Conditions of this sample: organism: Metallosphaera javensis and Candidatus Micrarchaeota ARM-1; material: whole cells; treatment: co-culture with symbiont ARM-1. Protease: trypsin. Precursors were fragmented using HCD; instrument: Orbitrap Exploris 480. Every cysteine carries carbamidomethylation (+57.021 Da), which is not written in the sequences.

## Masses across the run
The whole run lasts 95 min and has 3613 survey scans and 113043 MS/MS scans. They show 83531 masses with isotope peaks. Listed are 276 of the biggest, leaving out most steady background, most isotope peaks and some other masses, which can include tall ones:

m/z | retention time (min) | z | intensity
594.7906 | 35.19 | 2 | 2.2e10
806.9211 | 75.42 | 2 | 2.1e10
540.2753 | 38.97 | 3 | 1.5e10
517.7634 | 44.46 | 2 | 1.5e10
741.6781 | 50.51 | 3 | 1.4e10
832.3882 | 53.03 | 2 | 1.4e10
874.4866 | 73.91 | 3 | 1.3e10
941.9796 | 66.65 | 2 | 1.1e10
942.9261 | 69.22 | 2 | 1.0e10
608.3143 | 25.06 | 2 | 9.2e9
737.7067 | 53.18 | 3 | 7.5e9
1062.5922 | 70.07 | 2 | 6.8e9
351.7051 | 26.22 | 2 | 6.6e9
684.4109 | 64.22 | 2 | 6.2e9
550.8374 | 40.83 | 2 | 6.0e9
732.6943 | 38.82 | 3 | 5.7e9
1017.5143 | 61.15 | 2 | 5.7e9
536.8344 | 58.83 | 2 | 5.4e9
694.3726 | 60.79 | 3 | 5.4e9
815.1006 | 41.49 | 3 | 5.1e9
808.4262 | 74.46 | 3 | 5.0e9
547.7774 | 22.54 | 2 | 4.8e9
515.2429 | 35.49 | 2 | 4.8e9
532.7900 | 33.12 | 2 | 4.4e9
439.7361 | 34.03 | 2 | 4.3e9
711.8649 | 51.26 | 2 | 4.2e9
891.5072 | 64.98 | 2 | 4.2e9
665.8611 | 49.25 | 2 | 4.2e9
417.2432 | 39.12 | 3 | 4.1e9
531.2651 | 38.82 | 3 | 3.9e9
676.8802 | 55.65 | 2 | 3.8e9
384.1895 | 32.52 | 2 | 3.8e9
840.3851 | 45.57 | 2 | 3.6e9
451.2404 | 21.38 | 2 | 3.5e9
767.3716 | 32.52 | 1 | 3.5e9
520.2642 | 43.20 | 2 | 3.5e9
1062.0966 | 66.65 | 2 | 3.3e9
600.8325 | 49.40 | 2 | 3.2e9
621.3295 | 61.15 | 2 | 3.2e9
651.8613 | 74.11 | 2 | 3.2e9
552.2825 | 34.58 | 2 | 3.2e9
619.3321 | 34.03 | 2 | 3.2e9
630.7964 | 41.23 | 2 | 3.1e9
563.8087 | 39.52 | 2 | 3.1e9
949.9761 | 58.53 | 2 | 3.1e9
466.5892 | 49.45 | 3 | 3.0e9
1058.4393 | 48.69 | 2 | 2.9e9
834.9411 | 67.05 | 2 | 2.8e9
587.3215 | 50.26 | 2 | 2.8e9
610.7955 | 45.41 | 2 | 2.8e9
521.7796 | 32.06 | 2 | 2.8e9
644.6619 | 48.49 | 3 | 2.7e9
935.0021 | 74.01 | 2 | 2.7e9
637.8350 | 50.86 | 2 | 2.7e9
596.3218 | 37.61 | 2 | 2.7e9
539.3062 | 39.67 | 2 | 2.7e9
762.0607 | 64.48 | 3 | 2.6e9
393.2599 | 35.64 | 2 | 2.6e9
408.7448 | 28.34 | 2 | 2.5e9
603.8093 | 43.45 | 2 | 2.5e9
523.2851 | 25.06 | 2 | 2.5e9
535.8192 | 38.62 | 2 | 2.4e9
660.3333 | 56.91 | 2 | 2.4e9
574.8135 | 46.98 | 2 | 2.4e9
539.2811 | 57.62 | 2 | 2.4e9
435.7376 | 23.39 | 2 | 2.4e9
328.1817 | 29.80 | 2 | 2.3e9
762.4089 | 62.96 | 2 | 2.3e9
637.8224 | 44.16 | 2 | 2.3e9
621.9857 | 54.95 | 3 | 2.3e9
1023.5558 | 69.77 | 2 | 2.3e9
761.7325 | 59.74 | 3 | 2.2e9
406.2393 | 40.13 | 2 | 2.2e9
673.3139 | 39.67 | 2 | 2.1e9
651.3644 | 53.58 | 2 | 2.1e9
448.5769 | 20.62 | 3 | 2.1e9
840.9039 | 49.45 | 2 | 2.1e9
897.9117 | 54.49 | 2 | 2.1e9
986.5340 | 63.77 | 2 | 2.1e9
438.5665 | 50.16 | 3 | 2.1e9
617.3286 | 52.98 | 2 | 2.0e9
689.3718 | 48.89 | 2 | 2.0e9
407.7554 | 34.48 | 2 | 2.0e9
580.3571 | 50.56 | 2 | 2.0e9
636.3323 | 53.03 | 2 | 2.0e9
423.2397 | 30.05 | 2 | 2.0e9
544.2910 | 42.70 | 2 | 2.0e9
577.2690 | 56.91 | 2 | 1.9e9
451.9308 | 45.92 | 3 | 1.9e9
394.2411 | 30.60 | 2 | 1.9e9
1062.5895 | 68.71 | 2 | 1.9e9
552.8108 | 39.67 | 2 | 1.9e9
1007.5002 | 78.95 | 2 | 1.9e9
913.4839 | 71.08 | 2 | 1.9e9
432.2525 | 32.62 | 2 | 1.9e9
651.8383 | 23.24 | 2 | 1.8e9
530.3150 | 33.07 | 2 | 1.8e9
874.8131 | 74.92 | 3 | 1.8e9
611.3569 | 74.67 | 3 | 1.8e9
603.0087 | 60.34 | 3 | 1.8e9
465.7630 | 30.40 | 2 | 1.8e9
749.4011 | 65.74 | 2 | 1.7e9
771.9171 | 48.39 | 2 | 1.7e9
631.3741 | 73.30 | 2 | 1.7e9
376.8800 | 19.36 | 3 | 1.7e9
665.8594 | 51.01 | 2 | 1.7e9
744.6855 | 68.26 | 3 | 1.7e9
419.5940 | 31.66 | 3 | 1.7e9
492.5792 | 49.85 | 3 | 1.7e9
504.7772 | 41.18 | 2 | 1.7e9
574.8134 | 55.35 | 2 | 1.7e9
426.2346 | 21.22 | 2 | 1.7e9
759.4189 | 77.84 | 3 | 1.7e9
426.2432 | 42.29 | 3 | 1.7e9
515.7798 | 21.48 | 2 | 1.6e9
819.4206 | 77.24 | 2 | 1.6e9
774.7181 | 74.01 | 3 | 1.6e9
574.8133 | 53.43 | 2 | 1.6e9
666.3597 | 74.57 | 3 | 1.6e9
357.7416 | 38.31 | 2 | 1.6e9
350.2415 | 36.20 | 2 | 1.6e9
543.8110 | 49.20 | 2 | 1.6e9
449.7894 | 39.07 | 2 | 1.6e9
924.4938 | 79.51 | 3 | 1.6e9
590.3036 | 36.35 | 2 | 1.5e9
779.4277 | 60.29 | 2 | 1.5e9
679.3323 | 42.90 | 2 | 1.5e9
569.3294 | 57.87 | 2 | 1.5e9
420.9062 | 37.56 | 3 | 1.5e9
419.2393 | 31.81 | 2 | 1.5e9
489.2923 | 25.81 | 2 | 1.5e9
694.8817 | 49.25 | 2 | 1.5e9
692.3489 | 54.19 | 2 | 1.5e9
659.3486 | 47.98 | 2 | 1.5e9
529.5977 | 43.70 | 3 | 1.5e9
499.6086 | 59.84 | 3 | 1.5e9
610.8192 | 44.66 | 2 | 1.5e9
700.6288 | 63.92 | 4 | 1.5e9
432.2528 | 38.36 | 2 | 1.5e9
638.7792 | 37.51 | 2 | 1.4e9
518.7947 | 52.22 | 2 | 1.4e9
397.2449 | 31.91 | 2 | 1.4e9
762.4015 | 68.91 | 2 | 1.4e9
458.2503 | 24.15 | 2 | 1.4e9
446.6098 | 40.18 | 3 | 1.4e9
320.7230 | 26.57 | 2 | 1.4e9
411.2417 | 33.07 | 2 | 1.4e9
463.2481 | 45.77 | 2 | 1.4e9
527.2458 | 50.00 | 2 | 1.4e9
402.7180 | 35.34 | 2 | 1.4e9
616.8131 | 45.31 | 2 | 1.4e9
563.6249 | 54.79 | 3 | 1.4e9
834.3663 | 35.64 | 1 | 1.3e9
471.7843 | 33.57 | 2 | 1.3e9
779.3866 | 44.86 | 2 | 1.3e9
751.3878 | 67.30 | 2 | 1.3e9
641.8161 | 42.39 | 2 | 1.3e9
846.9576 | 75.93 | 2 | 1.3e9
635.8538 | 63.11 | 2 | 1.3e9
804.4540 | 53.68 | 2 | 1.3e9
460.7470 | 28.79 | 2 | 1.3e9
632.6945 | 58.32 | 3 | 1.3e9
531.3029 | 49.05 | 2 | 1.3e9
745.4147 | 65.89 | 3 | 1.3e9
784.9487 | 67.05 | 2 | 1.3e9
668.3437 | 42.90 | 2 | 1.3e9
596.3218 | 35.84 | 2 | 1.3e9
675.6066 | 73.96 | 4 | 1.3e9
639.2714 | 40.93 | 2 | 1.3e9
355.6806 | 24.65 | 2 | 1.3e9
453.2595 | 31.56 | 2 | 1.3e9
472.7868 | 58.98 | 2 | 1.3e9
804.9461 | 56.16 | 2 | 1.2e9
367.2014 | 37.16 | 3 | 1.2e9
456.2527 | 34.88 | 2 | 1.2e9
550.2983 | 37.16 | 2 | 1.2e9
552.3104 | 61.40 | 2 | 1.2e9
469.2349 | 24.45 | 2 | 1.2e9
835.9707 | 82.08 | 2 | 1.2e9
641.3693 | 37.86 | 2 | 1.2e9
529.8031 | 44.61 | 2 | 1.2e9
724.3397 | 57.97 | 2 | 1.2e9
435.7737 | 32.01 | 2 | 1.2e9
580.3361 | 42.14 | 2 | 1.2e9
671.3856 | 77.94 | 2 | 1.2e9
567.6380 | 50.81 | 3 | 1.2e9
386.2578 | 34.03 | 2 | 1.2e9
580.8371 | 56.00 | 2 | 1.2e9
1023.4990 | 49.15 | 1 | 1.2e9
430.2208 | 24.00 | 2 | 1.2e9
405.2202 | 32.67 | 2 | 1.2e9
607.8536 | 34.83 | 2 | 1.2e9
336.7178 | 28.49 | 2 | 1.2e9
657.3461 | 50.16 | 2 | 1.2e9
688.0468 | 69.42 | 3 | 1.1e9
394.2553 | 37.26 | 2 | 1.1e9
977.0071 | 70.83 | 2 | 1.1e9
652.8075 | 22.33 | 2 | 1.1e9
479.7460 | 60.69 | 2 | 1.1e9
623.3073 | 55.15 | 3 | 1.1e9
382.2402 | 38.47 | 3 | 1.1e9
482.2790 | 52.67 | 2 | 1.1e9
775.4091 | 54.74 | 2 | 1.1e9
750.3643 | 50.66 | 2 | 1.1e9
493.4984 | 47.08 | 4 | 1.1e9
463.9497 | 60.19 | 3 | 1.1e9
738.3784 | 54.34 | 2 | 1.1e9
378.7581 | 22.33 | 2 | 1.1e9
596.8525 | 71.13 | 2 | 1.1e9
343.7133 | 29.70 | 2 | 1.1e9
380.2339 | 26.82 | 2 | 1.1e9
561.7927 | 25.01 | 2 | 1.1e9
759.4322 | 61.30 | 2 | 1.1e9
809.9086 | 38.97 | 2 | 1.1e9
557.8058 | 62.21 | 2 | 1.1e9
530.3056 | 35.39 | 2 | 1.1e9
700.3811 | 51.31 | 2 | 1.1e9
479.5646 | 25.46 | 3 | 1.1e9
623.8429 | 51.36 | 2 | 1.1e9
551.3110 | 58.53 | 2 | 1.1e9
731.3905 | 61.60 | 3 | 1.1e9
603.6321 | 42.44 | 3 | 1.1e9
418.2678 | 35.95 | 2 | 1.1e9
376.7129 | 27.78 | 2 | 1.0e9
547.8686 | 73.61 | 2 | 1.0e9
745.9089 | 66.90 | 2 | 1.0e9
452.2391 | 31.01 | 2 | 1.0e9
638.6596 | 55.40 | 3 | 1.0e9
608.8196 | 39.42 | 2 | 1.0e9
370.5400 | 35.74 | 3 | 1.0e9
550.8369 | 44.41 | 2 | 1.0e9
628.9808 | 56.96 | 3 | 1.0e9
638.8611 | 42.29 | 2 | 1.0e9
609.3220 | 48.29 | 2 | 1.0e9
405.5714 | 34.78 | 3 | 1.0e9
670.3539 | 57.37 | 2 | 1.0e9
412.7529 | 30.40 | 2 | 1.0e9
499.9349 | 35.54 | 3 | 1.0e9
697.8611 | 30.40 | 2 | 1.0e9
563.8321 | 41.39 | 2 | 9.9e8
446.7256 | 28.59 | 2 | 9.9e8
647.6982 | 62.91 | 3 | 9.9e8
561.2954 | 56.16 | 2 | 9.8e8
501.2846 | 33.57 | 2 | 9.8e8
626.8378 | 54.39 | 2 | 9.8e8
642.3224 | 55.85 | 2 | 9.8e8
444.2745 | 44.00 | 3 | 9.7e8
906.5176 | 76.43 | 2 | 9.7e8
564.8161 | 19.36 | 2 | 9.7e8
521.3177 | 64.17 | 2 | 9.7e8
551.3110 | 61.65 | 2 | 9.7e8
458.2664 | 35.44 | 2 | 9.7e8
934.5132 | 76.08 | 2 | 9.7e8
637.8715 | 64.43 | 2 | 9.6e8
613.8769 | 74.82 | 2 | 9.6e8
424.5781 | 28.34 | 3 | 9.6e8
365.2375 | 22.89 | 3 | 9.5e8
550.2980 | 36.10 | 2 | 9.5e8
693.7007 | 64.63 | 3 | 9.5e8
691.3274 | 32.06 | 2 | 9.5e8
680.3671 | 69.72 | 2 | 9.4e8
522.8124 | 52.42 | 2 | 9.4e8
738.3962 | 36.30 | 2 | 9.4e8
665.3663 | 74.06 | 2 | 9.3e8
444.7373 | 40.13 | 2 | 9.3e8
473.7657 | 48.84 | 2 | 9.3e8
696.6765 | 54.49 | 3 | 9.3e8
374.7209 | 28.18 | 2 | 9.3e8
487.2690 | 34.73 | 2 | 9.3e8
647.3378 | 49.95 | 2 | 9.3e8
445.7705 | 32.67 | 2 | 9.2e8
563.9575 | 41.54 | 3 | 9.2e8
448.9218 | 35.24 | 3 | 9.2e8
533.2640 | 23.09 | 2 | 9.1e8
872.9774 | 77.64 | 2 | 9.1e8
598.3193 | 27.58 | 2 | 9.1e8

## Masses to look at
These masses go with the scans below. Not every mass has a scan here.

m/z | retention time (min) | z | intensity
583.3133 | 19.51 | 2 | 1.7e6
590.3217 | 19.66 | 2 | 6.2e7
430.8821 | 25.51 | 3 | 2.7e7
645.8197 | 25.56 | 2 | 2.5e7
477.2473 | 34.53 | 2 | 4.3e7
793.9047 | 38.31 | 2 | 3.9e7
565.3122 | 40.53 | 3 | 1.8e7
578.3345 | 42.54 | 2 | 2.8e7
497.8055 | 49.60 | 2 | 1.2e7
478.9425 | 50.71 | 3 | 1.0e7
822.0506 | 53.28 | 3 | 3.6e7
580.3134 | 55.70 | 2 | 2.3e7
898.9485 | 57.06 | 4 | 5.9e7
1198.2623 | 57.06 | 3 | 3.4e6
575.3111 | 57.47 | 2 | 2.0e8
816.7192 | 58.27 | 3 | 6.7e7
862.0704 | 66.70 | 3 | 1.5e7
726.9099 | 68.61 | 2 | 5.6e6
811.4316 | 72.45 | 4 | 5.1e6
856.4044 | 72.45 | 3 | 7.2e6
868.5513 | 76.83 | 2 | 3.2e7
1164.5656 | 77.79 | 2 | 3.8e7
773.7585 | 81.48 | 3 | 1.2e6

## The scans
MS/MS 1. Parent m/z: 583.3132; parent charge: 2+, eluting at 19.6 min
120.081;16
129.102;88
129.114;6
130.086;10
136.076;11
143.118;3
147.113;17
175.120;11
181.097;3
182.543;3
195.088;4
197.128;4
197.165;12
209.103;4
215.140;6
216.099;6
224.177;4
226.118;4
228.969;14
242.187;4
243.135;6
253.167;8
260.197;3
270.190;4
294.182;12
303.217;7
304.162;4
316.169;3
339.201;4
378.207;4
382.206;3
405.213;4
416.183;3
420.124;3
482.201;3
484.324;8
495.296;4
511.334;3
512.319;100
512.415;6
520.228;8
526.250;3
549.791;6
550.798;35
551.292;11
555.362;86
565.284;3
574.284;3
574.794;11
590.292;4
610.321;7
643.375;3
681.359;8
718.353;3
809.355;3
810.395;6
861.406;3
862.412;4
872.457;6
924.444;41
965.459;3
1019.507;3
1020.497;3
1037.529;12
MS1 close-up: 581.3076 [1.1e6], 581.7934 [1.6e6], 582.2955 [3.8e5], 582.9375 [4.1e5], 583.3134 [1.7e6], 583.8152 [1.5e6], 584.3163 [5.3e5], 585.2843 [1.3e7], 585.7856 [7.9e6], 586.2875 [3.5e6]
Peak labels: y1 at 147.11, y2 at 294.18, y5 at 610.32, y6 at 681.36, y7 at 810.40, y8 at 924.44, y9 at 1037.53, b2 at 242.19, b8 at 872.46, y1-H2O at 129.10, y1-NH3 at 130.09, y3-NH3 at 405.21, y9-NH3 at 1020.50, b2-H2O at 224.18, b3-NH3 at 339.20, Imm-F at 120.08
Best hit: KINEATSQFK (confidence 0.99)

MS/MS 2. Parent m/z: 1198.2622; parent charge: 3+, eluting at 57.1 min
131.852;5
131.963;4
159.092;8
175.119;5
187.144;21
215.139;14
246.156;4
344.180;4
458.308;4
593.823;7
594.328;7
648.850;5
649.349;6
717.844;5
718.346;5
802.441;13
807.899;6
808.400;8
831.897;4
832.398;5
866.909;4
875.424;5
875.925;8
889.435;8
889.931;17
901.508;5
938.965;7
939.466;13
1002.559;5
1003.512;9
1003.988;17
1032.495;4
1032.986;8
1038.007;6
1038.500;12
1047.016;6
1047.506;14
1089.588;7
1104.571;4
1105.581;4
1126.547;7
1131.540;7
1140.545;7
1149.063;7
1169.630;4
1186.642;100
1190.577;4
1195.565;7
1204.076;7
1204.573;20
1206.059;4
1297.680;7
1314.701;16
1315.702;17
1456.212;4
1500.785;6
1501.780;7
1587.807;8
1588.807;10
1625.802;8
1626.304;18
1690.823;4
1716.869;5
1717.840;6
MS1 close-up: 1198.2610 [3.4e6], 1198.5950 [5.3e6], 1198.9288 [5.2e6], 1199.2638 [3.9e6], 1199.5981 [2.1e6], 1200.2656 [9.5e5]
Peak labels: y1 at 175.12, y2 at 246.16, y4 at 458.31, y7 at 802.44, y8 at 901.51, y9 at 1002.56, y10 at 1089.59, y11 at 1186.64, y11++ at 593.82, y12 at 1314.70, y13 at 1500.79, y14 at 1587.81, y15 at 1716.87, b2 at 215.14, b3 at 344.18, b9 at 1104.57, b13++ at 807.90, b14++ at 889.44, b15++ at 938.97, b17++ at 1047.02, b19++ at 1204.08, y11-NH3 at 1169.63, y12-NH3 at 1297.68, y12-H2O++ at 648.85, y12-NH3++ at 649.35, b12-NH3++ at 717.84, b17-H2O++ at 1038.01, b17-NH3++ at 1038.50, b18-NH3++ at 1131.54, b19-NH3++ at 1195.57, a2 at 187.14, Imm-W at 159.09, y11++ isotope at 594.33, b12-NH3++ isotope at 718.35, b13++ isotope at 808.40, b14++ isotope at 889.93, b15++ isotope at 939.47, b9 isotope at 1105.58, y12 isotope at 1315.70, y13 isotope at 1501.78, y14 isotope at 1588.81
Best hit: TIEPIEHQRPSYYYVESWQPSTVSQEVIAR (confidence 0.99)

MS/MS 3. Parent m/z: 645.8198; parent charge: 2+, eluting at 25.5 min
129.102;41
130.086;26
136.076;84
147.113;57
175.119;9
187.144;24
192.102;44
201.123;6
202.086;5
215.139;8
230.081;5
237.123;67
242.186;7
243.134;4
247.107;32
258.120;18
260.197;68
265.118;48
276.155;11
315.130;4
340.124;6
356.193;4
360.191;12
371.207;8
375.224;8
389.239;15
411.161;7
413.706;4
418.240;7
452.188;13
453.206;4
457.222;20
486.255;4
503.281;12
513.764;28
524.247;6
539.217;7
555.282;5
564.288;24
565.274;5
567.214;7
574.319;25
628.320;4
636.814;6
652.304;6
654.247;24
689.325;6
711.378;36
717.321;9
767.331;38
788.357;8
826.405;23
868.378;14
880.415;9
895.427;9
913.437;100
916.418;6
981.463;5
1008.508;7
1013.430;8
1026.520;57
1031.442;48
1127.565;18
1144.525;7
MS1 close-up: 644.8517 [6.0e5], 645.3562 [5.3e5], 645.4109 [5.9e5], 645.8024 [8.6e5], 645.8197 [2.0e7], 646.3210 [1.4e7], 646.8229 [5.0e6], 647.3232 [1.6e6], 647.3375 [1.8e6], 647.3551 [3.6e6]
Peak labels: y1 at 147.11, y2 at 260.20, y3 at 375.22, y4 at 503.28, y5 at 574.32, y6 at 711.38, y6++ at 356.19, y7 at 826.41, y7++ at 413.71, y8 at 913.44, y8++ at 457.22, y9 at 1026.52, y9++ at 513.76, y10 at 1127.57, y10++ at 564.29, b2 at 265.12, b6 at 717.32, b7 at 788.36, b8 at 916.42, b9 at 1031.44, b10 at 1144.53, y1-H2O at 129.10, y1-NH3 at 130.09, y2-H2O at 242.19, y4-NH3 at 486.26, y8-H2O at 895.43, y9-H2O at 1008.51, y10-H2O++ at 555.28, b2-H2O at 247.11, b3-H2O at 360.19, b9-H2O at 1013.43, a2 at 237.12, a6 at 689.33, prec-H2O++ at 636.81, internal TI-CO at 187.14, internal IS at 201.12, internal TI at 215.14, internal AQD at 315.13, internal SDH at 340.12, internal SDHA at 411.16, internal DHAQ at 452.19, internal ISDH at 453.21, Imm-Y at 136.08
Best hit: YTISDHAQDLK (confidence 0.99)

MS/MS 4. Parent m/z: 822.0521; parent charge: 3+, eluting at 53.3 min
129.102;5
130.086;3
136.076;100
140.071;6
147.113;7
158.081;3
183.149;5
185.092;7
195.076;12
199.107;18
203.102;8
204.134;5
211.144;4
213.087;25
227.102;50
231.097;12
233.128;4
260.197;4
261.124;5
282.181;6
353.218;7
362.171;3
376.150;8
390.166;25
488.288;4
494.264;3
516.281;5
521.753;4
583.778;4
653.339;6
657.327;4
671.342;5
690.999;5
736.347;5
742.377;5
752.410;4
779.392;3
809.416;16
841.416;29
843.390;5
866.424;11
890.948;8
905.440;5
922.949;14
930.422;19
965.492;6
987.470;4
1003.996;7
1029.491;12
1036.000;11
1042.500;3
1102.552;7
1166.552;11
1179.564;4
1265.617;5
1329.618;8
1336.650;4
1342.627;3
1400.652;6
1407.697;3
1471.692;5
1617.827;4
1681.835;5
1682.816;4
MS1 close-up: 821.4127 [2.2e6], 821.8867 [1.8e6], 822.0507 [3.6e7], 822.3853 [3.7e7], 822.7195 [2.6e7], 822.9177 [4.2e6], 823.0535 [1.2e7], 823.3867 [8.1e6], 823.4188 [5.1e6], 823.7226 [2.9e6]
Peak labels: y1 at 147.11, y2 at 260.20, y4 at 494.26, y5 at 657.33, y7 at 843.39, y8 at 930.42, y9 at 1029.49, y10 at 1166.55, y10++ at 583.78, y11 at 1329.62, y12 at 1400.65, y13 at 1471.69, y13++ at 736.35, y15 at 1681.84, y15++ at 841.42, y16++ at 922.95, y17++ at 987.47, y18++ at 1036.00, y18+++ at 691.00, b2 at 231.10, y1-H2O at 129.10, y1-NH3 at 130.09, y7-CH4SO at 779.39, y8-CH4SO at 866.42, y9-CH4SO at 965.49, y10-CH4SO at 1102.55, y11-CH4SO at 1265.62, y12-CH4SO at 1336.65, y13-CH4SO at 1407.70, y15-CH4SO at 1617.83, y15-CH4SO++ at 809.42, y16-CH4SO++ at 890.95, y18-CH4SO++ at 1004.00, b2-H2O at 213.09, b3-H2O at 376.15, a2 at 203.10, internal PL-CO at 183.15, internal PE-CO at 199.11, internal PL at 211.14, internal PE at 227.10, internal YP-CO at 233.13, internal YP at 261.12, internal PLA at 282.18, internal PLAA at 353.22, internal TYP at 362.17, internal YPE at 390.17, internal PLAAY at 516.28, internal PLAAYH at 653.34, internal PEYPLA at 671.34, Imm-Y at 136.08
Best hit: ETYPEYPLAAYHVSGEYSM[Oxidation]IK (confidence 0.99)

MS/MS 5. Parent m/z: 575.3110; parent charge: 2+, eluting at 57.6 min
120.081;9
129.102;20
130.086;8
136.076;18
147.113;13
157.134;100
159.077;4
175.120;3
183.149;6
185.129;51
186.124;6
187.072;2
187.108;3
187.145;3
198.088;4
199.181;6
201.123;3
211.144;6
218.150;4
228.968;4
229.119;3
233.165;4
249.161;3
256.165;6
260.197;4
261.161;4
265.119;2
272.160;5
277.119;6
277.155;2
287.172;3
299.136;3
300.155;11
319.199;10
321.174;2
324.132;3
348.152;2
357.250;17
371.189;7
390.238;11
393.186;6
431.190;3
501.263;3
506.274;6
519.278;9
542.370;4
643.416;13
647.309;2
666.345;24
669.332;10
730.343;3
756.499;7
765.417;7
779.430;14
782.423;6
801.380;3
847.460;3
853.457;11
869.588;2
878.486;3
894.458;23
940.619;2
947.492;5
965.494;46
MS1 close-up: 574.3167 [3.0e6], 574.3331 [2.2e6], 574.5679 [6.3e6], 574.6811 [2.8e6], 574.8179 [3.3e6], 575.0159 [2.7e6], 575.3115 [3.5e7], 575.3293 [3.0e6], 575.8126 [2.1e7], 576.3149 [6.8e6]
Peak labels: y1 at 147.11, y2 at 218.15, y3 at 319.20, y4 at 390.24, y5 at 519.28, y6 at 666.35, y7 at 779.43, y8 at 894.46, y9 at 965.49, b2 at 185.13, b3 at 256.17, b4 at 371.19, y1-H2O at 129.10, y1-NH3 at 130.09, y2-NH3 at 201.12, y5-H2O at 501.26, y9-H2O at 947.49, a2 at 157.13, internal AD-CO at 159.08, internal AD at 187.07, internal DL at 229.12, internal LF-CO at 233.17, internal LF at 261.16, internal FE at 277.12, internal LAD at 300.16, Imm-F at 120.08
Best hit: ALADLFEATAK (confidence 0.99)

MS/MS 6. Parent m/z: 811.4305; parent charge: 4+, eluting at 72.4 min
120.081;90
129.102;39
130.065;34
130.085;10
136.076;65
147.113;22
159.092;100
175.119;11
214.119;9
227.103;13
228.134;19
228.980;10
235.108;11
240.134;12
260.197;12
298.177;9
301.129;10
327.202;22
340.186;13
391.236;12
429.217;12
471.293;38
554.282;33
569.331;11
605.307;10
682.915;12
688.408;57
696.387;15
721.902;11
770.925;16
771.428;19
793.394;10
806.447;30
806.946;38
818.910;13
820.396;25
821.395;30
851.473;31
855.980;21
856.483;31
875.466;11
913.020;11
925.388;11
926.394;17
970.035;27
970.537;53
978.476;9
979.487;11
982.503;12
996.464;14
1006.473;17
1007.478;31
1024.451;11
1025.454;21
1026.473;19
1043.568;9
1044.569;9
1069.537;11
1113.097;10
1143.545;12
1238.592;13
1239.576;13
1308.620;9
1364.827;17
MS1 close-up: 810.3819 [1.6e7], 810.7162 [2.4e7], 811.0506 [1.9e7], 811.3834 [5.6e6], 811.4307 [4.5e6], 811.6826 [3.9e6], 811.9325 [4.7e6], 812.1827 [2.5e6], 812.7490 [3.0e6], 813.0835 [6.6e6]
Peak labels: y1 at 147.11, y2 at 260.20, y3 at 391.24, y6 at 688.41, y7 at 851.47, y8 at 982.50, y9 at 1069.54, b3 at 228.13, b4 at 327.20, b6 at 569.33, b15++ at 770.93, b16++ at 806.45, b17++ at 855.98, b19++ at 970.04, b20++ at 1043.57, y1-H2O at 129.10, y1-NH3 at 130.09, internal PSI at 298.18, internal IEP at 340.19, internal PSIM at 429.22, Imm-F at 120.08, Imm-Y at 136.08, b15++ isotope at 771.43, b16++ isotope at 806.95, b17++ isotope at 856.48, b19++ isotope at 970.54
Best hit: GGLVIEPKPGLHENVAVLDFSSMYPSIMIK at M+1 (confidence 0.99)

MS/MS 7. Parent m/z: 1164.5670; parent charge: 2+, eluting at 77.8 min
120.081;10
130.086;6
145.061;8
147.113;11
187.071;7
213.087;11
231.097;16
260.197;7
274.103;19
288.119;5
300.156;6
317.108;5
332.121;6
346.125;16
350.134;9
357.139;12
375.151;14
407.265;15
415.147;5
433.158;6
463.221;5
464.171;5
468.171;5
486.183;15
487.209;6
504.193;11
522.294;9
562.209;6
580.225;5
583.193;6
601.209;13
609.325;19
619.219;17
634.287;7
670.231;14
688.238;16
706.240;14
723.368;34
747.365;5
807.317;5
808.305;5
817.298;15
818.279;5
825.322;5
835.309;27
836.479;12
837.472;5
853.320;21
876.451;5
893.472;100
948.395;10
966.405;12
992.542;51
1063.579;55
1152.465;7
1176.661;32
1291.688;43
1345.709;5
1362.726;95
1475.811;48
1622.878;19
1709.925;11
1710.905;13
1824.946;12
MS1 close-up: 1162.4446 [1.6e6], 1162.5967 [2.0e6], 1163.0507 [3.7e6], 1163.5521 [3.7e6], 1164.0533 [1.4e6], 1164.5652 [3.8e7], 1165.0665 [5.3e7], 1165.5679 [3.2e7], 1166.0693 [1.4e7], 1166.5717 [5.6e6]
Peak labels: y1 at 147.11, y2 at 260.20, y3 at 407.27, y4 at 522.29, y5 at 609.33, y6 at 723.37, y8 at 893.47, y9 at 992.54, y10 at 1063.58, y11 at 1176.66, y12 at 1291.69, y13 at 1362.73, y14 at 1475.81, y15 at 1622.88, y16 at 1709.93, y17 at 1824.95, b2 at 145.06, b3 at 274.10, b4 at 375.15, b5 at 504.19, b6 at 619.22, b8 at 853.32, b9 at 966.41, b11 at 1152.47, y1-NH3 at 130.09, y8-NH3 at 876.45, y13-NH3 at 1345.71, b4-H2O at 357.14, b5-H2O at 486.18, b6-H2O at 601.21, b7-H2O at 688.24, b8-H2O at 835.31, b9-H2O at 948.40, a8 at 825.32, internal GE at 187.07, internal ET-H2O at 213.09, internal ET at 231.10, internal GET at 288.12, internal IAD at 300.16, internal NSD at 317.11, internal DSF-H2O at 332.12, internal TED at 346.13, internal DSF at 350.13, internal TEDS at 433.16, internal DSFI at 463.22, Imm-F at 120.08
Best hit: SGETEDSFIADLAVGLNSDFIK (confidence 0.99)

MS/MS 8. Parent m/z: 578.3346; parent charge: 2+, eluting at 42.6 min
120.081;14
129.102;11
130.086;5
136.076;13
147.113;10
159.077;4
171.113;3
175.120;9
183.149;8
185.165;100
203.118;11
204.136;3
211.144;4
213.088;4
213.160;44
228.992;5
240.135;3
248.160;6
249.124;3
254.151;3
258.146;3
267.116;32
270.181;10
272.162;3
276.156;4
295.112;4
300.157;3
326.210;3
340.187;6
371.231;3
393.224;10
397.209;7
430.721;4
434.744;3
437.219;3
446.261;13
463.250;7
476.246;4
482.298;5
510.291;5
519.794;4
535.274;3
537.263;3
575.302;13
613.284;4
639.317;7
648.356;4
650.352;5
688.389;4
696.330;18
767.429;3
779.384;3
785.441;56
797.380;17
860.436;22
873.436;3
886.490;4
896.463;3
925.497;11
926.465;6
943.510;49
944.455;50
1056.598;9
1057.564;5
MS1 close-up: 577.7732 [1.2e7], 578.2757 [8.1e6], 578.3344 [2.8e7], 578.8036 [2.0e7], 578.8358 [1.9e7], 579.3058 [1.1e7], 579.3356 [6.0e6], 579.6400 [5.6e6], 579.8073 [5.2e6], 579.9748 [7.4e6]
Peak labels: y1 at 147.11, y2 at 276.16, y4 at 446.26, y5 at 575.30, y6 at 688.39, y7 at 785.44, y7++ at 393.22, y8 at 886.49, y9 at 943.51, y10 at 1056.60, b2 at 213.16, b3 at 270.18, b4 at 371.23, b8 at 767.43, y1-H2O at 129.10, y1-NH3 at 130.09, y2-H2O at 258.15, y8-H2O++ at 434.74, y9-H2O at 925.50, y9-H2O++ at 463.25, y10-H2O++ at 519.79, a2 at 185.17, internal GT at 159.08, internal LG at 171.11, internal PI-CO at 183.15, internal PI at 211.14, internal LGT-H2O at 254.15, internal LGT at 272.16, internal IEG at 300.16, internal PIE at 340.19, internal PIEG at 397.21, internal PIEGI at 510.29
Best hit: VLGTPIEGIEK (confidence 0.99)

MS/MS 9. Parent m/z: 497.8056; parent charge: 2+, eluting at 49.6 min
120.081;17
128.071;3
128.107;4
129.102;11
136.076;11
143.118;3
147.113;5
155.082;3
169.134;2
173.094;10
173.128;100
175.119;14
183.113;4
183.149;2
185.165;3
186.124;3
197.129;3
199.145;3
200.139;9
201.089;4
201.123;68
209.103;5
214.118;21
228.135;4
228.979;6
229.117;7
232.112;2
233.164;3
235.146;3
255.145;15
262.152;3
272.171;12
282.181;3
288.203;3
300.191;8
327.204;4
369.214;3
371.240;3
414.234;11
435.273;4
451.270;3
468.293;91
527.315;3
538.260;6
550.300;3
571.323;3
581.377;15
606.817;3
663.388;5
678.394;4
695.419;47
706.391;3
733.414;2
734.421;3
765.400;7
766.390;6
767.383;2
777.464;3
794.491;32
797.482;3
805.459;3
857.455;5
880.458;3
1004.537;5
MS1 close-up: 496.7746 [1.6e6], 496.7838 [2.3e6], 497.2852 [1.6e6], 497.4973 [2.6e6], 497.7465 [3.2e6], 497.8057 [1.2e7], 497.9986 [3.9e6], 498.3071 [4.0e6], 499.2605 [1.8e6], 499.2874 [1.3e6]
Peak labels: y1 at 175.12, y2 at 272.17, y3 at 371.24, y4 at 468.29, y5 at 581.38, y6 at 695.42, y7 at 794.49, b2 at 201.12, b3 at 300.19, b4 at 414.23, b5 at 527.32, y2-NH3 at 255.15, y4-NH3 at 451.27, y6-NH3 at 678.39, y7-NH3 at 777.46, b2-H2O at 183.11, b3-H2O at 282.18, a2 at 173.13, internal PV-CO at 169.13, internal VN-CO at 186.12, internal PV at 197.13, internal NI-CO at 200.14, internal VN at 214.12, internal NI at 228.14, internal LVN at 327.20
Best hit: SLVNIPVPR (confidence 0.99)

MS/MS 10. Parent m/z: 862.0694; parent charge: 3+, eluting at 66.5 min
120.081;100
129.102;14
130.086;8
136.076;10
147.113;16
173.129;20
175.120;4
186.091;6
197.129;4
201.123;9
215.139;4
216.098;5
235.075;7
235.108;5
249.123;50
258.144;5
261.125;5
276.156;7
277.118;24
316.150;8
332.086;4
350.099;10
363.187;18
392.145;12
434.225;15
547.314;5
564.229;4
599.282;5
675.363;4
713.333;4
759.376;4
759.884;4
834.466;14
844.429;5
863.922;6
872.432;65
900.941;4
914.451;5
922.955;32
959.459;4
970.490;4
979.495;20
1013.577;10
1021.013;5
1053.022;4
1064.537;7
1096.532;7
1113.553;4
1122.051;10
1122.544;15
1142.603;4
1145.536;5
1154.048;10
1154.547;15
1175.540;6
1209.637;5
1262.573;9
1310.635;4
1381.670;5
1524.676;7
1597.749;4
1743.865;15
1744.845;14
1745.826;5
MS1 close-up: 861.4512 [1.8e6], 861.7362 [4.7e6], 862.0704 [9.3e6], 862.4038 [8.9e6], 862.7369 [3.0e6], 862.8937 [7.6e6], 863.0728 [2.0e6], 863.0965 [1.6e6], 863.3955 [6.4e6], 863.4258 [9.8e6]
Peak labels: y1 at 147.11, y2 at 276.16, y3 at 363.19, y4 at 434.23, y5 at 547.31, y6 at 675.36, y12++ at 759.38, y14 at 1743.87, y14++ at 872.43, y15++ at 922.96, y16++ at 979.50, y17++ at 1053.02, y18++ at 1096.53, y19++ at 1154.05, b2 at 277.12, b3 at 392.15, y1-H2O at 129.10, y1-NH3 at 130.09, y2-H2O at 258.14, y14-NH3++ at 863.92, y15-NH3++ at 914.45, y16-H2O++ at 970.49, y17-CH4SO++ at 1021.01, y18-CH4SO++ at 1064.54, y19-CH4SO++ at 1122.05, b19-H2O++ at 1145.54, a2 at 249.12, internal LT-H2O at 197.13, internal LT at 215.14, internal SM[Oxidation] at 235.08, internal M[Oxidation]L at 261.13, internal DSM[Oxidation] at 350.10, Imm-F at 120.08, y12++ isotope at 759.88, y19-CH4SO++ isotope at 1122.54, y19++ isotope at 1154.55
Best hit: FEDSM[Oxidation]LTPEEIERWEQLASEK at M+1 (confidence 0.99)

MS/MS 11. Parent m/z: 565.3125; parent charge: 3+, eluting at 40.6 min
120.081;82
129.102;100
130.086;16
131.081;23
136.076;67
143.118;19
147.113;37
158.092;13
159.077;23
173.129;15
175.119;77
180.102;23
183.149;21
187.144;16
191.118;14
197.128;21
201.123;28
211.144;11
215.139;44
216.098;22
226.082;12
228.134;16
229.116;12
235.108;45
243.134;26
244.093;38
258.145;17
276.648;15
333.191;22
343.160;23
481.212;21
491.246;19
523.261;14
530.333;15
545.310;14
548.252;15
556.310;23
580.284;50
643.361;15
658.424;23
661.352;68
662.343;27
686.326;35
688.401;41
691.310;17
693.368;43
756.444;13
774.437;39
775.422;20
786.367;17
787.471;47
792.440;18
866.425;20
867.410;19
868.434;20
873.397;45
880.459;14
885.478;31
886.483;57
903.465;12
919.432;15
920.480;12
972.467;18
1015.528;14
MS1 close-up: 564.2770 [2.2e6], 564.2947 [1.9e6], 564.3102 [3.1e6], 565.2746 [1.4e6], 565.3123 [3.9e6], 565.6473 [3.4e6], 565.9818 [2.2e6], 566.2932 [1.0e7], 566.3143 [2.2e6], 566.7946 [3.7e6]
Peak labels: y1 at 147.11, y4 at 491.25, y6 at 661.35, y7 at 774.44, b4 at 481.21, b5 at 580.28, b6 at 693.37, b7 at 792.44, y1-H2O at 129.10, y1-NH3 at 130.09, y2-H2O at 258.15, y3-H2O++ at 180.10, b8-NH3 at 903.47
Best hit: TQHNVLVQLGINTEK (confidence 0.99)

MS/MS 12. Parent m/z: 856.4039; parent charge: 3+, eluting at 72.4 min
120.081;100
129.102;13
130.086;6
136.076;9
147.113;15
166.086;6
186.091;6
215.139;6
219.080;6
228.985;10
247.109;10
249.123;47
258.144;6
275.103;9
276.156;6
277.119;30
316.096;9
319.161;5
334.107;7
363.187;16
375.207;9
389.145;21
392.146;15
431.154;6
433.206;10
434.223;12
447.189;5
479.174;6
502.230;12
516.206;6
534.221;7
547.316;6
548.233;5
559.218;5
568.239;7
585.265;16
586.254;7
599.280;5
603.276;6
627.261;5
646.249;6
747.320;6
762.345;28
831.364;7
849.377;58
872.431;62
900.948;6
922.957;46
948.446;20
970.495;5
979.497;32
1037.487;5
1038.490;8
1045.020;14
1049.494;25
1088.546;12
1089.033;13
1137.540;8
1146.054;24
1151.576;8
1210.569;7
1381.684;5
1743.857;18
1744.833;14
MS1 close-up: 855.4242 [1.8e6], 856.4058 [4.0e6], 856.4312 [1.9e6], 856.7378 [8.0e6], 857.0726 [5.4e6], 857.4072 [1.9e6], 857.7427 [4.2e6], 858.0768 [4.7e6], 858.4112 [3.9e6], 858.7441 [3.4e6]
Peak labels: y1 at 147.11, y2 at 276.16, y3 at 363.19, y4 at 434.22, y14 at 1743.86, y14++ at 872.43, y15++ at 922.96, y16++ at 979.50, y17++ at 1045.02, y19++ at 1146.05, y20++ at 1210.57, b2 at 277.12, b3 at 392.15, b4 at 479.17, y1-H2O at 129.10, y1-NH3 at 130.09, y2-H2O at 258.14, y16-H2O++ at 970.50, a2 at 249.12, internal LT at 215.14, internal SM at 219.08, internal DSM-H2O at 316.10, internal DSM at 334.11, internal DSML at 447.19, Imm-F at 120.08
Best hit: FEDSMLTPEEIERWEQLASEK (confidence 0.99)

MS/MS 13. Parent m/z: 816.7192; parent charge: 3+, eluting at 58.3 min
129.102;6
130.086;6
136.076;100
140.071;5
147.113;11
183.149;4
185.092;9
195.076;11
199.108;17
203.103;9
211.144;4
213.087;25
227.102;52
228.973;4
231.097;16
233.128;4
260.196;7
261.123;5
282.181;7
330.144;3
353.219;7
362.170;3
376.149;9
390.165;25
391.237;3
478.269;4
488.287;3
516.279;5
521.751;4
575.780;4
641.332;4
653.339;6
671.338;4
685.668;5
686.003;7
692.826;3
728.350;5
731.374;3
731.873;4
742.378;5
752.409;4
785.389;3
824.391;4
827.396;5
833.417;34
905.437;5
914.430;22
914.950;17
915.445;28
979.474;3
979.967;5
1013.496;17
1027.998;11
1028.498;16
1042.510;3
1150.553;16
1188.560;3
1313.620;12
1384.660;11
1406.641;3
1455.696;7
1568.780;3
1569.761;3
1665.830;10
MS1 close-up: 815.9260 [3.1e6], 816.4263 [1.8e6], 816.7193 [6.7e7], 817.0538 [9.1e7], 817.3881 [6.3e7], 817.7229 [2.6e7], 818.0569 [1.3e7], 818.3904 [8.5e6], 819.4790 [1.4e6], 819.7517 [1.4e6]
Against scan 4, this peptide measures about 16.00 Da lighter. Recurring here: scan 4's b2, y1 and y2. Moved by the same mass: scan 4's y4 to 478.27, y5 to 641.33, y7 to 827.40, y8 to 914.43, y9 to 1013.50.
Peak labels: y1 at 147.11, y2 at 260.20, y3 at 391.24, y4 at 478.27, y5 at 641.33, y7 at 827.40, y8 at 914.43, y9 at 1013.50, y10 at 1150.55, y10++ at 575.78, y11 at 1313.62, y12 at 1384.66, y12++ at 692.83, y13 at 1455.70, y13++ at 728.35, y14 at 1568.78, y15 at 1665.83, y15++ at 833.42, y16++ at 914.95, y17++ at 979.47, y18++ at 1028.00, y18+++ at 685.67, b2 at 231.10, y1-H2O at 129.10, y1-NH3 at 130.09, b2-H2O at 213.09, b3-H2O at 376.15, a2 at 203.10, internal PL-CO at 183.15, internal PE-CO at 199.11, internal PL at 211.14, internal PE at 227.10, internal YP-CO at 233.13, internal YP at 261.12, internal PLA at 282.18, internal PLAA at 353.22, internal TYP at 362.17, internal YPE at 390.17, internal PLAAY at 516.28, internal PLAAYH at 653.34, internal PEYPLA at 671.34, Imm-Y at 136.08, y18+++ isotope at 686.00, y16++ isotope at 915.45, y17++ isotope at 979.97, y18++ isotope at 1028.50
Best hit: ETYPEYPLAAYHVSGEYSMIK (confidence 0.99)

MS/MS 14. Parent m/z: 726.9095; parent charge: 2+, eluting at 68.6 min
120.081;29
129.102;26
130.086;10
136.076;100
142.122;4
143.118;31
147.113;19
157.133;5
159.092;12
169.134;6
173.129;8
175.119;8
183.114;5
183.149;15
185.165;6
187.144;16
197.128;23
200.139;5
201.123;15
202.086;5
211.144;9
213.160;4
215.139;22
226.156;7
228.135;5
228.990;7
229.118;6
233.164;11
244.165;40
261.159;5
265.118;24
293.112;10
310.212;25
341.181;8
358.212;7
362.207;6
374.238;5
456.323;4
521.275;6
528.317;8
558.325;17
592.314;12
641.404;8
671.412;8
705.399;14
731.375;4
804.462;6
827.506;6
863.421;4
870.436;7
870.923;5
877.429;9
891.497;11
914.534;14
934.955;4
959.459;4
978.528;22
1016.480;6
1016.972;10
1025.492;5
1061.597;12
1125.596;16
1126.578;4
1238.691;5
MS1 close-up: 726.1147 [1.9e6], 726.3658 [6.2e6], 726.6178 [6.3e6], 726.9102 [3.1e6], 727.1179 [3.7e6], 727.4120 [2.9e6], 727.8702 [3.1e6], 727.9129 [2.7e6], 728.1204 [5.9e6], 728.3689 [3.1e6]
Peak labels: y1 at 147.11, y3 at 374.24, y4 at 521.28, y5 at 592.31, y6 at 705.40, y7 at 804.46, y8 at 891.50, y9 at 978.53, y10 at 1125.60, y11 at 1238.69, b2 at 215.14, y1-H2O at 129.10, y1-NH3 at 130.09, y5-CH4SO at 528.32, y10-CH4SO at 1061.60, b2-H2O at 197.13, b3-H2O at 310.21, b9-H2O at 914.53, a2 at 187.14, internal TLF at 362.21, Imm-F at 120.08
Best hit: LTLFSSVLAM[Oxidation]NLK (confidence 0.99)

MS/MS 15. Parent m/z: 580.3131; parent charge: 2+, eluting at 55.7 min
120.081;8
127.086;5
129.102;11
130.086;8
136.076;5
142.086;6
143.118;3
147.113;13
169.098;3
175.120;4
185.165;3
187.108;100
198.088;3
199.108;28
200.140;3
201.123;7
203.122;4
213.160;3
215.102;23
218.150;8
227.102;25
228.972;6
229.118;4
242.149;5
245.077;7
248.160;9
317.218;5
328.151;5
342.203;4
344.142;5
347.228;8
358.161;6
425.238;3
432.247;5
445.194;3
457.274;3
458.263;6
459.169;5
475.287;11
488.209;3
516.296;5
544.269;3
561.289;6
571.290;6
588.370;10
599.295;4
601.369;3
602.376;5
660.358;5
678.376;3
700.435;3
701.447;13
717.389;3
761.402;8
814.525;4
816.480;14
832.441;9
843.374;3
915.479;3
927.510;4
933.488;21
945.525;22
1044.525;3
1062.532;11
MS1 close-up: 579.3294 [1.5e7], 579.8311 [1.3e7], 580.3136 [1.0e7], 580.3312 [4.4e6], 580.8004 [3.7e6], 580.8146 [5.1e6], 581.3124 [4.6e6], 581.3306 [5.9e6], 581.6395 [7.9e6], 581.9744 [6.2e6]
Peak labels: y1 at 147.11, y2 at 248.16, y3 at 347.23, y4 at 475.29, y5 at 588.37, y6 at 701.45, y7 at 816.48, y8 at 945.53, b2 at 215.10, b3 at 344.14, b4 at 459.17, y1-H2O at 129.10, y1-NH3 at 130.09, y4-H2O at 457.27, y4-NH3 at 458.26, y8-H2O at 927.51, a2 at 187.11, internal VT at 201.12, internal VE at 229.12, internal IQ at 242.15, internal ED at 245.08, internal DLI at 342.20, internal EDL at 358.16
Best hit: DVEDLIQVTK (confidence 0.99)

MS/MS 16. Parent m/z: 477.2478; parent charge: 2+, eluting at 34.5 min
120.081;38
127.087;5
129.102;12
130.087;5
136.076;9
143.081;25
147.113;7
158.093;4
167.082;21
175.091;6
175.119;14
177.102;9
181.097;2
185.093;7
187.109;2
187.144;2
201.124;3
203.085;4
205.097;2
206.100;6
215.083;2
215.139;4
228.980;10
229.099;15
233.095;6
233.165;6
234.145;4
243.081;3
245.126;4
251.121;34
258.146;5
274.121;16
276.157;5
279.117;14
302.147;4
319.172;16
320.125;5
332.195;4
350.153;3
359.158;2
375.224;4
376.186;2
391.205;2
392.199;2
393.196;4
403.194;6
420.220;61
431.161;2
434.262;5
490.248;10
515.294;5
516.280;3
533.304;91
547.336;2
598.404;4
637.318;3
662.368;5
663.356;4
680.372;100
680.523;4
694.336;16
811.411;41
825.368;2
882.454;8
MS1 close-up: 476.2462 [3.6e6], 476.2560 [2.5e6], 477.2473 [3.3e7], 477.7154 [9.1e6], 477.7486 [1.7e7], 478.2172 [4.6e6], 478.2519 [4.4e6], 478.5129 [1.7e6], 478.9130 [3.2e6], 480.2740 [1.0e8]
Peak labels: y1 at 175.12, y3 at 319.17, y4 at 420.22, y5 at 533.30, y6 at 680.37, y7 at 811.41, y8 at 882.45, b2 at 143.08, b3 at 274.12, y1-NH3 at 158.09, y2-NH3 at 245.13, y3-NH3 at 302.15, y4-NH3 at 403.19, y5-H2O at 515.29, y5-NH3 at 516.28, y6-H2O at 662.37, internal AM-CO at 175.09, internal LT-CO at 187.14, internal AM at 203.09, internal LT at 215.14, internal MF-CO at 251.12, internal MF at 279.12, internal AMF at 350.15, internal MFL at 392.20, Imm-F at 120.08
Best hit: AAMFLTGSR (confidence 0.99)

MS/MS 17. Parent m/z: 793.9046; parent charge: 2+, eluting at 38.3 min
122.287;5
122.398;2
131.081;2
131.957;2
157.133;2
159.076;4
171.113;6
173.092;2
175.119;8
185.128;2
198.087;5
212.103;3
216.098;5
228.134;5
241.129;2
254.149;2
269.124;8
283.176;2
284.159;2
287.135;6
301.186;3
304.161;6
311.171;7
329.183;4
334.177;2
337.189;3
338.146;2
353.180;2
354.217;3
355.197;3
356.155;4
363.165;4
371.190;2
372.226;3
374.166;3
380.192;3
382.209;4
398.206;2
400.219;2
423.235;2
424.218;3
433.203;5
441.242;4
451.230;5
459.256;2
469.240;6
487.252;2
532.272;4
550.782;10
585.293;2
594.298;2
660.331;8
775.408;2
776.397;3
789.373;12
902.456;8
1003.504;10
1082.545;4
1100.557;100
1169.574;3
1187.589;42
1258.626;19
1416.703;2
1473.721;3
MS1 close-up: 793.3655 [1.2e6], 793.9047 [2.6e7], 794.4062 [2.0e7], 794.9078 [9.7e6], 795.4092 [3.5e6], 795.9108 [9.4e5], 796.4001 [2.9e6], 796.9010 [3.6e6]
Peak labels: none made
Best hit: no reliable match

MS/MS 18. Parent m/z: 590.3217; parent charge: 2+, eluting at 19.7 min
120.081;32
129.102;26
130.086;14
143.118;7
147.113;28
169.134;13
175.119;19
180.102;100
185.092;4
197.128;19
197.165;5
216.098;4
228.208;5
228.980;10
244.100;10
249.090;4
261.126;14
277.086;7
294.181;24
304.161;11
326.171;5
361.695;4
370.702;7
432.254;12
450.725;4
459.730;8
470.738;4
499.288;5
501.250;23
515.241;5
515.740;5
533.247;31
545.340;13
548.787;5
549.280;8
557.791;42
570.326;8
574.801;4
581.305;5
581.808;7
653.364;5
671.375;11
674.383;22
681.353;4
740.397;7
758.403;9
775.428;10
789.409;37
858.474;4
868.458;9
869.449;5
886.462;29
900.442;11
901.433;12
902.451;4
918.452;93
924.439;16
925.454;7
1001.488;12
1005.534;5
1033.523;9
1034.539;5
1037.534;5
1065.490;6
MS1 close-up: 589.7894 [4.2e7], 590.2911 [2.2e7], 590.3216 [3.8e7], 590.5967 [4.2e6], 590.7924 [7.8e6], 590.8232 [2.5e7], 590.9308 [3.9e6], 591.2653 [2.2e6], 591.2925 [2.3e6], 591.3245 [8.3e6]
Against scan 1, the neutral mass is about 14.02 Da heavier. The peaks in common include that scan's y1, y2, y6, y8 and y9. Moved by the same mass: that scan's b8 to 886.46.
Peak labels: y1 at 147.11, y2 at 294.18, y6 at 681.35, y8 at 924.44, y9 at 1037.53, b4 at 499.29, b5 at 570.33, b6 at 671.38, b7 at 758.40, b8 at 886.46, b9 at 1033.52, y1-H2O at 129.10, y1-NH3 at 130.09, b6-H2O at 653.36, b7-H2O at 740.40, b7-H2O++ at 370.70, b8-H2O at 868.46, b8-NH3 at 869.45, a2 at 228.21, a9 at 1005.53, prec-NH3++ at 581.81, Imm-F at 120.08
Best hit: K[Methyl]INEATSQFK (confidence 0.90)

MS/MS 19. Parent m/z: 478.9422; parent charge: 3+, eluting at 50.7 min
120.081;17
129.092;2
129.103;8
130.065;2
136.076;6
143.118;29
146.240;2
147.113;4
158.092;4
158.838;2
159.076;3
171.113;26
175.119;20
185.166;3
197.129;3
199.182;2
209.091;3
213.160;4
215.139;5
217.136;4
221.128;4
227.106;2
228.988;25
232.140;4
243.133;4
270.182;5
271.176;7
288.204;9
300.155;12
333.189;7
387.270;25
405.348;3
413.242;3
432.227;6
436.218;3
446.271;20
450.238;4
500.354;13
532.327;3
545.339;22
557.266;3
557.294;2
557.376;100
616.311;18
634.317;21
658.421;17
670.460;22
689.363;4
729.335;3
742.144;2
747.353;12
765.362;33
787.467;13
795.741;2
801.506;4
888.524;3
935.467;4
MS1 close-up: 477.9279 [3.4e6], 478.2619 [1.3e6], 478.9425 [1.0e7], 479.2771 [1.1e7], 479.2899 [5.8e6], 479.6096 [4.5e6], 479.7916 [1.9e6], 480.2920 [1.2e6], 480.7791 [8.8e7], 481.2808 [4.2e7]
Peak labels: y1 at 175.12, y2 at 288.20, y3 at 387.27, y4 at 500.35, y5 at 557.38, y6 at 670.46, y7 at 801.51, y8 at 888.52, b4 at 450.24, b6 at 634.32, b7 at 765.36, b9 at 935.47, y1-NH3 at 158.09, y2-NH3 at 271.18, b4-H2O at 432.23, b6-H2O at 616.31, b7-H2O at 747.35, internal IG-CO at 143.12, internal IG at 171.11, internal IV-CO at 185.17, internal IV at 213.16, internal GIV at 270.18, Imm-Y at 136.08
Best hit: KGYTPSMIGIVLR (confidence 0.99)

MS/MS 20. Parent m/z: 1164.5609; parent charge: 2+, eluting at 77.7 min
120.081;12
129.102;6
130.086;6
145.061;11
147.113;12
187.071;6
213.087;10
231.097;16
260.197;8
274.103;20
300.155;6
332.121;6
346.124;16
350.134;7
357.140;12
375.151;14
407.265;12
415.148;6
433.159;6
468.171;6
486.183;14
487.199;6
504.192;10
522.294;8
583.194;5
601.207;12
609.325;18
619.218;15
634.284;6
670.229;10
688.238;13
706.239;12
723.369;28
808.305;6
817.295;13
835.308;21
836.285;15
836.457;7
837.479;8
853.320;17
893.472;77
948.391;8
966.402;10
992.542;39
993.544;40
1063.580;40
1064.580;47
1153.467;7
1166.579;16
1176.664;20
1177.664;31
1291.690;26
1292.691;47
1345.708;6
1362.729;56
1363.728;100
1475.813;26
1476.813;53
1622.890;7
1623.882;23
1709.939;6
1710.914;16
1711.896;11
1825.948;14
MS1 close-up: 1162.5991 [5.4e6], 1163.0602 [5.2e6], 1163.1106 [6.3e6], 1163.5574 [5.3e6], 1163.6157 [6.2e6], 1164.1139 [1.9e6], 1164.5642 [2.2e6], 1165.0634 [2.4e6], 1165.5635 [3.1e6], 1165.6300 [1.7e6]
Same precursor as scan 7 and at about the same time. Recurring here: that scan's y8, y9, y10, y11, y12, y13, y14 and y15.
Peak labels: y1 at 147.11, y2 at 260.20, y3 at 407.27, y4 at 522.29, y5 at 609.33, y6 at 723.37, y7 at 836.46, y8 at 893.47, y9 at 992.54, y10 at 1063.58, y11 at 1176.66, y12 at 1291.69, y13 at 1362.73, y14 at 1475.81, y15 at 1622.89, b2 at 145.06, b3 at 274.10, b4 at 375.15, b5 at 504.19, b6 at 619.22, b8 at 853.32, b9 at 966.40, y1-H2O at 129.10, y1-NH3 at 130.09, y13-NH3 at 1345.71, b4-H2O at 357.14, b5-H2O at 486.18, b6-H2O at 601.21, b7-H2O at 688.24, b8-H2O at 835.31, b9-H2O at 948.39, internal GE at 187.07, internal ET-H2O at 213.09, internal ET at 231.10, internal IAD at 300.16, internal TED at 346.12, internal DSF at 350.13, internal TEDS at 433.16, Imm-F at 120.08, y9 isotope at 993.54, y10 isotope at 1064.58
Best hit: SGETEDSFIADLAVGLNSDFIK (confidence 0.99)

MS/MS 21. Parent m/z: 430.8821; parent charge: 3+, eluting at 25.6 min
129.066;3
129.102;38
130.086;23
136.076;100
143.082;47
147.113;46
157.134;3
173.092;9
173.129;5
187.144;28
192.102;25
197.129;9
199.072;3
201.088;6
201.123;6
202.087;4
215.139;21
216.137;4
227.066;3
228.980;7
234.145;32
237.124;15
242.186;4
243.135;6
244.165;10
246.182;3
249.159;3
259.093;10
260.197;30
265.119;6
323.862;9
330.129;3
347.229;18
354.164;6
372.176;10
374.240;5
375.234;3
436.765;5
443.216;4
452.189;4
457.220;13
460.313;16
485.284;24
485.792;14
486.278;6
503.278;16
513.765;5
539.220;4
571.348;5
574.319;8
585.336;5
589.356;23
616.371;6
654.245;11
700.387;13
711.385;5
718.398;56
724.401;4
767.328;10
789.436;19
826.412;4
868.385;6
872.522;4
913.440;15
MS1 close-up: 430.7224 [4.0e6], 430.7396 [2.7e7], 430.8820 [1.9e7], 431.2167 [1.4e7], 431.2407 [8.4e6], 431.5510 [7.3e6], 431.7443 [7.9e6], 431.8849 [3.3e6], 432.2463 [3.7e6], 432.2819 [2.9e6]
The same neutral mass as scan 3, in a different charge state and at about the same time. Shared peaks include scan 3's y2, y4, y5, y6, y7, y8, y8++ and y9++.
Peak labels: y1 at 147.11, y2 at 260.20, y4 at 503.28, y5 at 574.32, y6 at 711.39, y7 at 826.41, y8 at 913.44, y8++ at 457.22, y9++ at 513.77, b2 at 265.12, y1-H2O at 129.10, y1-NH3 at 130.09, y2-H2O at 242.19, a2 at 237.12, internal DHAQ at 452.19, Imm-Y at 136.08
Best hit: YTISDHAQDLK (confidence 0.99)

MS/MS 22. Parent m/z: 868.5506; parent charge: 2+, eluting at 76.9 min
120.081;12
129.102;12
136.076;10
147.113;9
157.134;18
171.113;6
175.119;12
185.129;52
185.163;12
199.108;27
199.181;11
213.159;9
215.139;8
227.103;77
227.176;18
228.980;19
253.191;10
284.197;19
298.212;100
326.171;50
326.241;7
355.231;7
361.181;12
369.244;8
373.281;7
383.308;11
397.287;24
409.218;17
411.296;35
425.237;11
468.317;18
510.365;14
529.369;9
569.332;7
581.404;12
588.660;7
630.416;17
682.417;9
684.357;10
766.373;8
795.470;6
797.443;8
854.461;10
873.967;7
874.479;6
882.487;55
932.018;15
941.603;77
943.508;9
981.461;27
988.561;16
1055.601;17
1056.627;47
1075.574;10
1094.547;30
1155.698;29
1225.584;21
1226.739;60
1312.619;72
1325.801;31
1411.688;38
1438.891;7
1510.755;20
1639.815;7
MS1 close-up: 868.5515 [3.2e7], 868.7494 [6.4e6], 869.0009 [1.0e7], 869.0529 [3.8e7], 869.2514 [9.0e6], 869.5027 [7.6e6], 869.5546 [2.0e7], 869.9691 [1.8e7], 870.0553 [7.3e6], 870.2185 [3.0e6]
Peak labels: y1 at 147.11, y3 at 373.28, y5 at 529.37, y6 at 630.42, y9 at 941.60, y10 at 1056.63, y11 at 1155.70, y12 at 1226.74, y13 at 1325.80, y14 at 1438.89, b2 at 185.13, b3 at 298.21, b4 at 411.30, b5 at 510.37, b6 at 581.40, y1-H2O at 129.10, a2 at 157.13, internal LVA at 284.20, internal LLV at 326.24, internal PTITGV at 569.33
Best hit: ALLLVAVDPTITGVLIK (confidence 0.99)

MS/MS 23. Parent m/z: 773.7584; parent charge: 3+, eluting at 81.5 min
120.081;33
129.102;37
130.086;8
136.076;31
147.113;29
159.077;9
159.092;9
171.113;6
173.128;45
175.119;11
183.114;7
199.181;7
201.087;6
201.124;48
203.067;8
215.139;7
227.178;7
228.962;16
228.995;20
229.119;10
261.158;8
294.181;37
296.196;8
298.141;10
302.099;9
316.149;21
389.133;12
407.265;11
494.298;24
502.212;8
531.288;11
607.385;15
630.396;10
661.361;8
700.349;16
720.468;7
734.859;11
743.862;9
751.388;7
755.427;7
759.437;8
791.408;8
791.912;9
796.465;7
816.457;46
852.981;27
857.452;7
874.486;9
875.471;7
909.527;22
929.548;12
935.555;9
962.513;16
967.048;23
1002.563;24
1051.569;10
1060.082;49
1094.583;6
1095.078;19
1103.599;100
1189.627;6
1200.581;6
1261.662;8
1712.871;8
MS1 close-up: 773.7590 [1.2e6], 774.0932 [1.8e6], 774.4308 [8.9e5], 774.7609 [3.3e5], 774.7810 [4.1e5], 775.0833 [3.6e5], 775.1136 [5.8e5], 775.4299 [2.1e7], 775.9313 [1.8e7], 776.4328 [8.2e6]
Peak labels: y1 at 147.11, y2 at 294.18, y3 at 407.27, y4 at 494.30, y5 at 607.39, y6 at 720.47, y8 at 935.56, y15++ at 852.98, y16++ at 909.53, y17++ at 967.05, y18++ at 1002.56, y19++ at 1060.08, y20++ at 1103.60, b2 at 201.12, b3 at 316.15, b5 at 502.21, b11 at 1200.58, b16 at 1712.87, y1-H2O at 129.10, y1-NH3 at 130.09, y19-NH3++ at 1051.57, y20-H2O++ at 1094.58, y20-NH3++ at 1095.08, b2-H2O at 183.11, b3-H2O at 298.14, b15-H2O++ at 791.41, a2 at 173.13, internal SD at 203.07, internal TI at 215.14, internal DI at 229.12, internal LF at 261.16, internal DAD at 302.10, internal SDAD at 389.13, Imm-F at 120.08, b15-H2O++ isotope at 791.91
Best hit: ISDADINSIRDLANTILSLFK (confidence 0.99)

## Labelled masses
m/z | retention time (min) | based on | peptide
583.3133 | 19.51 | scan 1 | KINEATSQFK
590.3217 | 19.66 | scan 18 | K[Methyl]INEATSQFK
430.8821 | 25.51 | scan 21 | YTISDHAQDLK
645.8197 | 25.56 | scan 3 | YTISDHAQDLK
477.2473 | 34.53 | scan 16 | AAMFLTGSR
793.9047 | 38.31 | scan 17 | unassigned
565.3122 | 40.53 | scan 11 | TQHNVLVQLGINTEK
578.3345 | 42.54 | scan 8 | VLGTPIEGIEK
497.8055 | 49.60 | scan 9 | SLVNIPVPR
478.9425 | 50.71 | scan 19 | KGYTPSMIGIVLR
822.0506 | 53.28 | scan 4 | ETYPEYPLAAYHVSGEYSM[Oxidation]IK
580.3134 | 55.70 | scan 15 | DVEDLIQVTK
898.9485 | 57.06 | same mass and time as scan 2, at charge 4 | TIEPIEHQRPSYYYVESWQPSTVSQEVIAR
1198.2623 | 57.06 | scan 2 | TIEPIEHQRPSYYYVESWQPSTVSQEVIAR
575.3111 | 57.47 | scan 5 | ALADLFEATAK
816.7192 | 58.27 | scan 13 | ETYPEYPLAAYHVSGEYSMIK
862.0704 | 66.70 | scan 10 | FEDSM[Oxidation]LTPEEIERWEQLASEK at M+1
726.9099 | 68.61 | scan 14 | LTLFSSVLAM[Oxidation]NLK
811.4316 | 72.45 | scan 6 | GGLVIEPKPGLHENVAVLDFSSMYPSIMIK at M+1
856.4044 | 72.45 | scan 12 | FEDSMLTPEEIERWEQLASEK
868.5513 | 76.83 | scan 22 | ALLLVAVDPTITGVLIK
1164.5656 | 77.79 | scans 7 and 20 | SGETEDSFIADLAVGLNSDFIK
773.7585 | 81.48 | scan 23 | ISDADINSIRDLANTILSLFK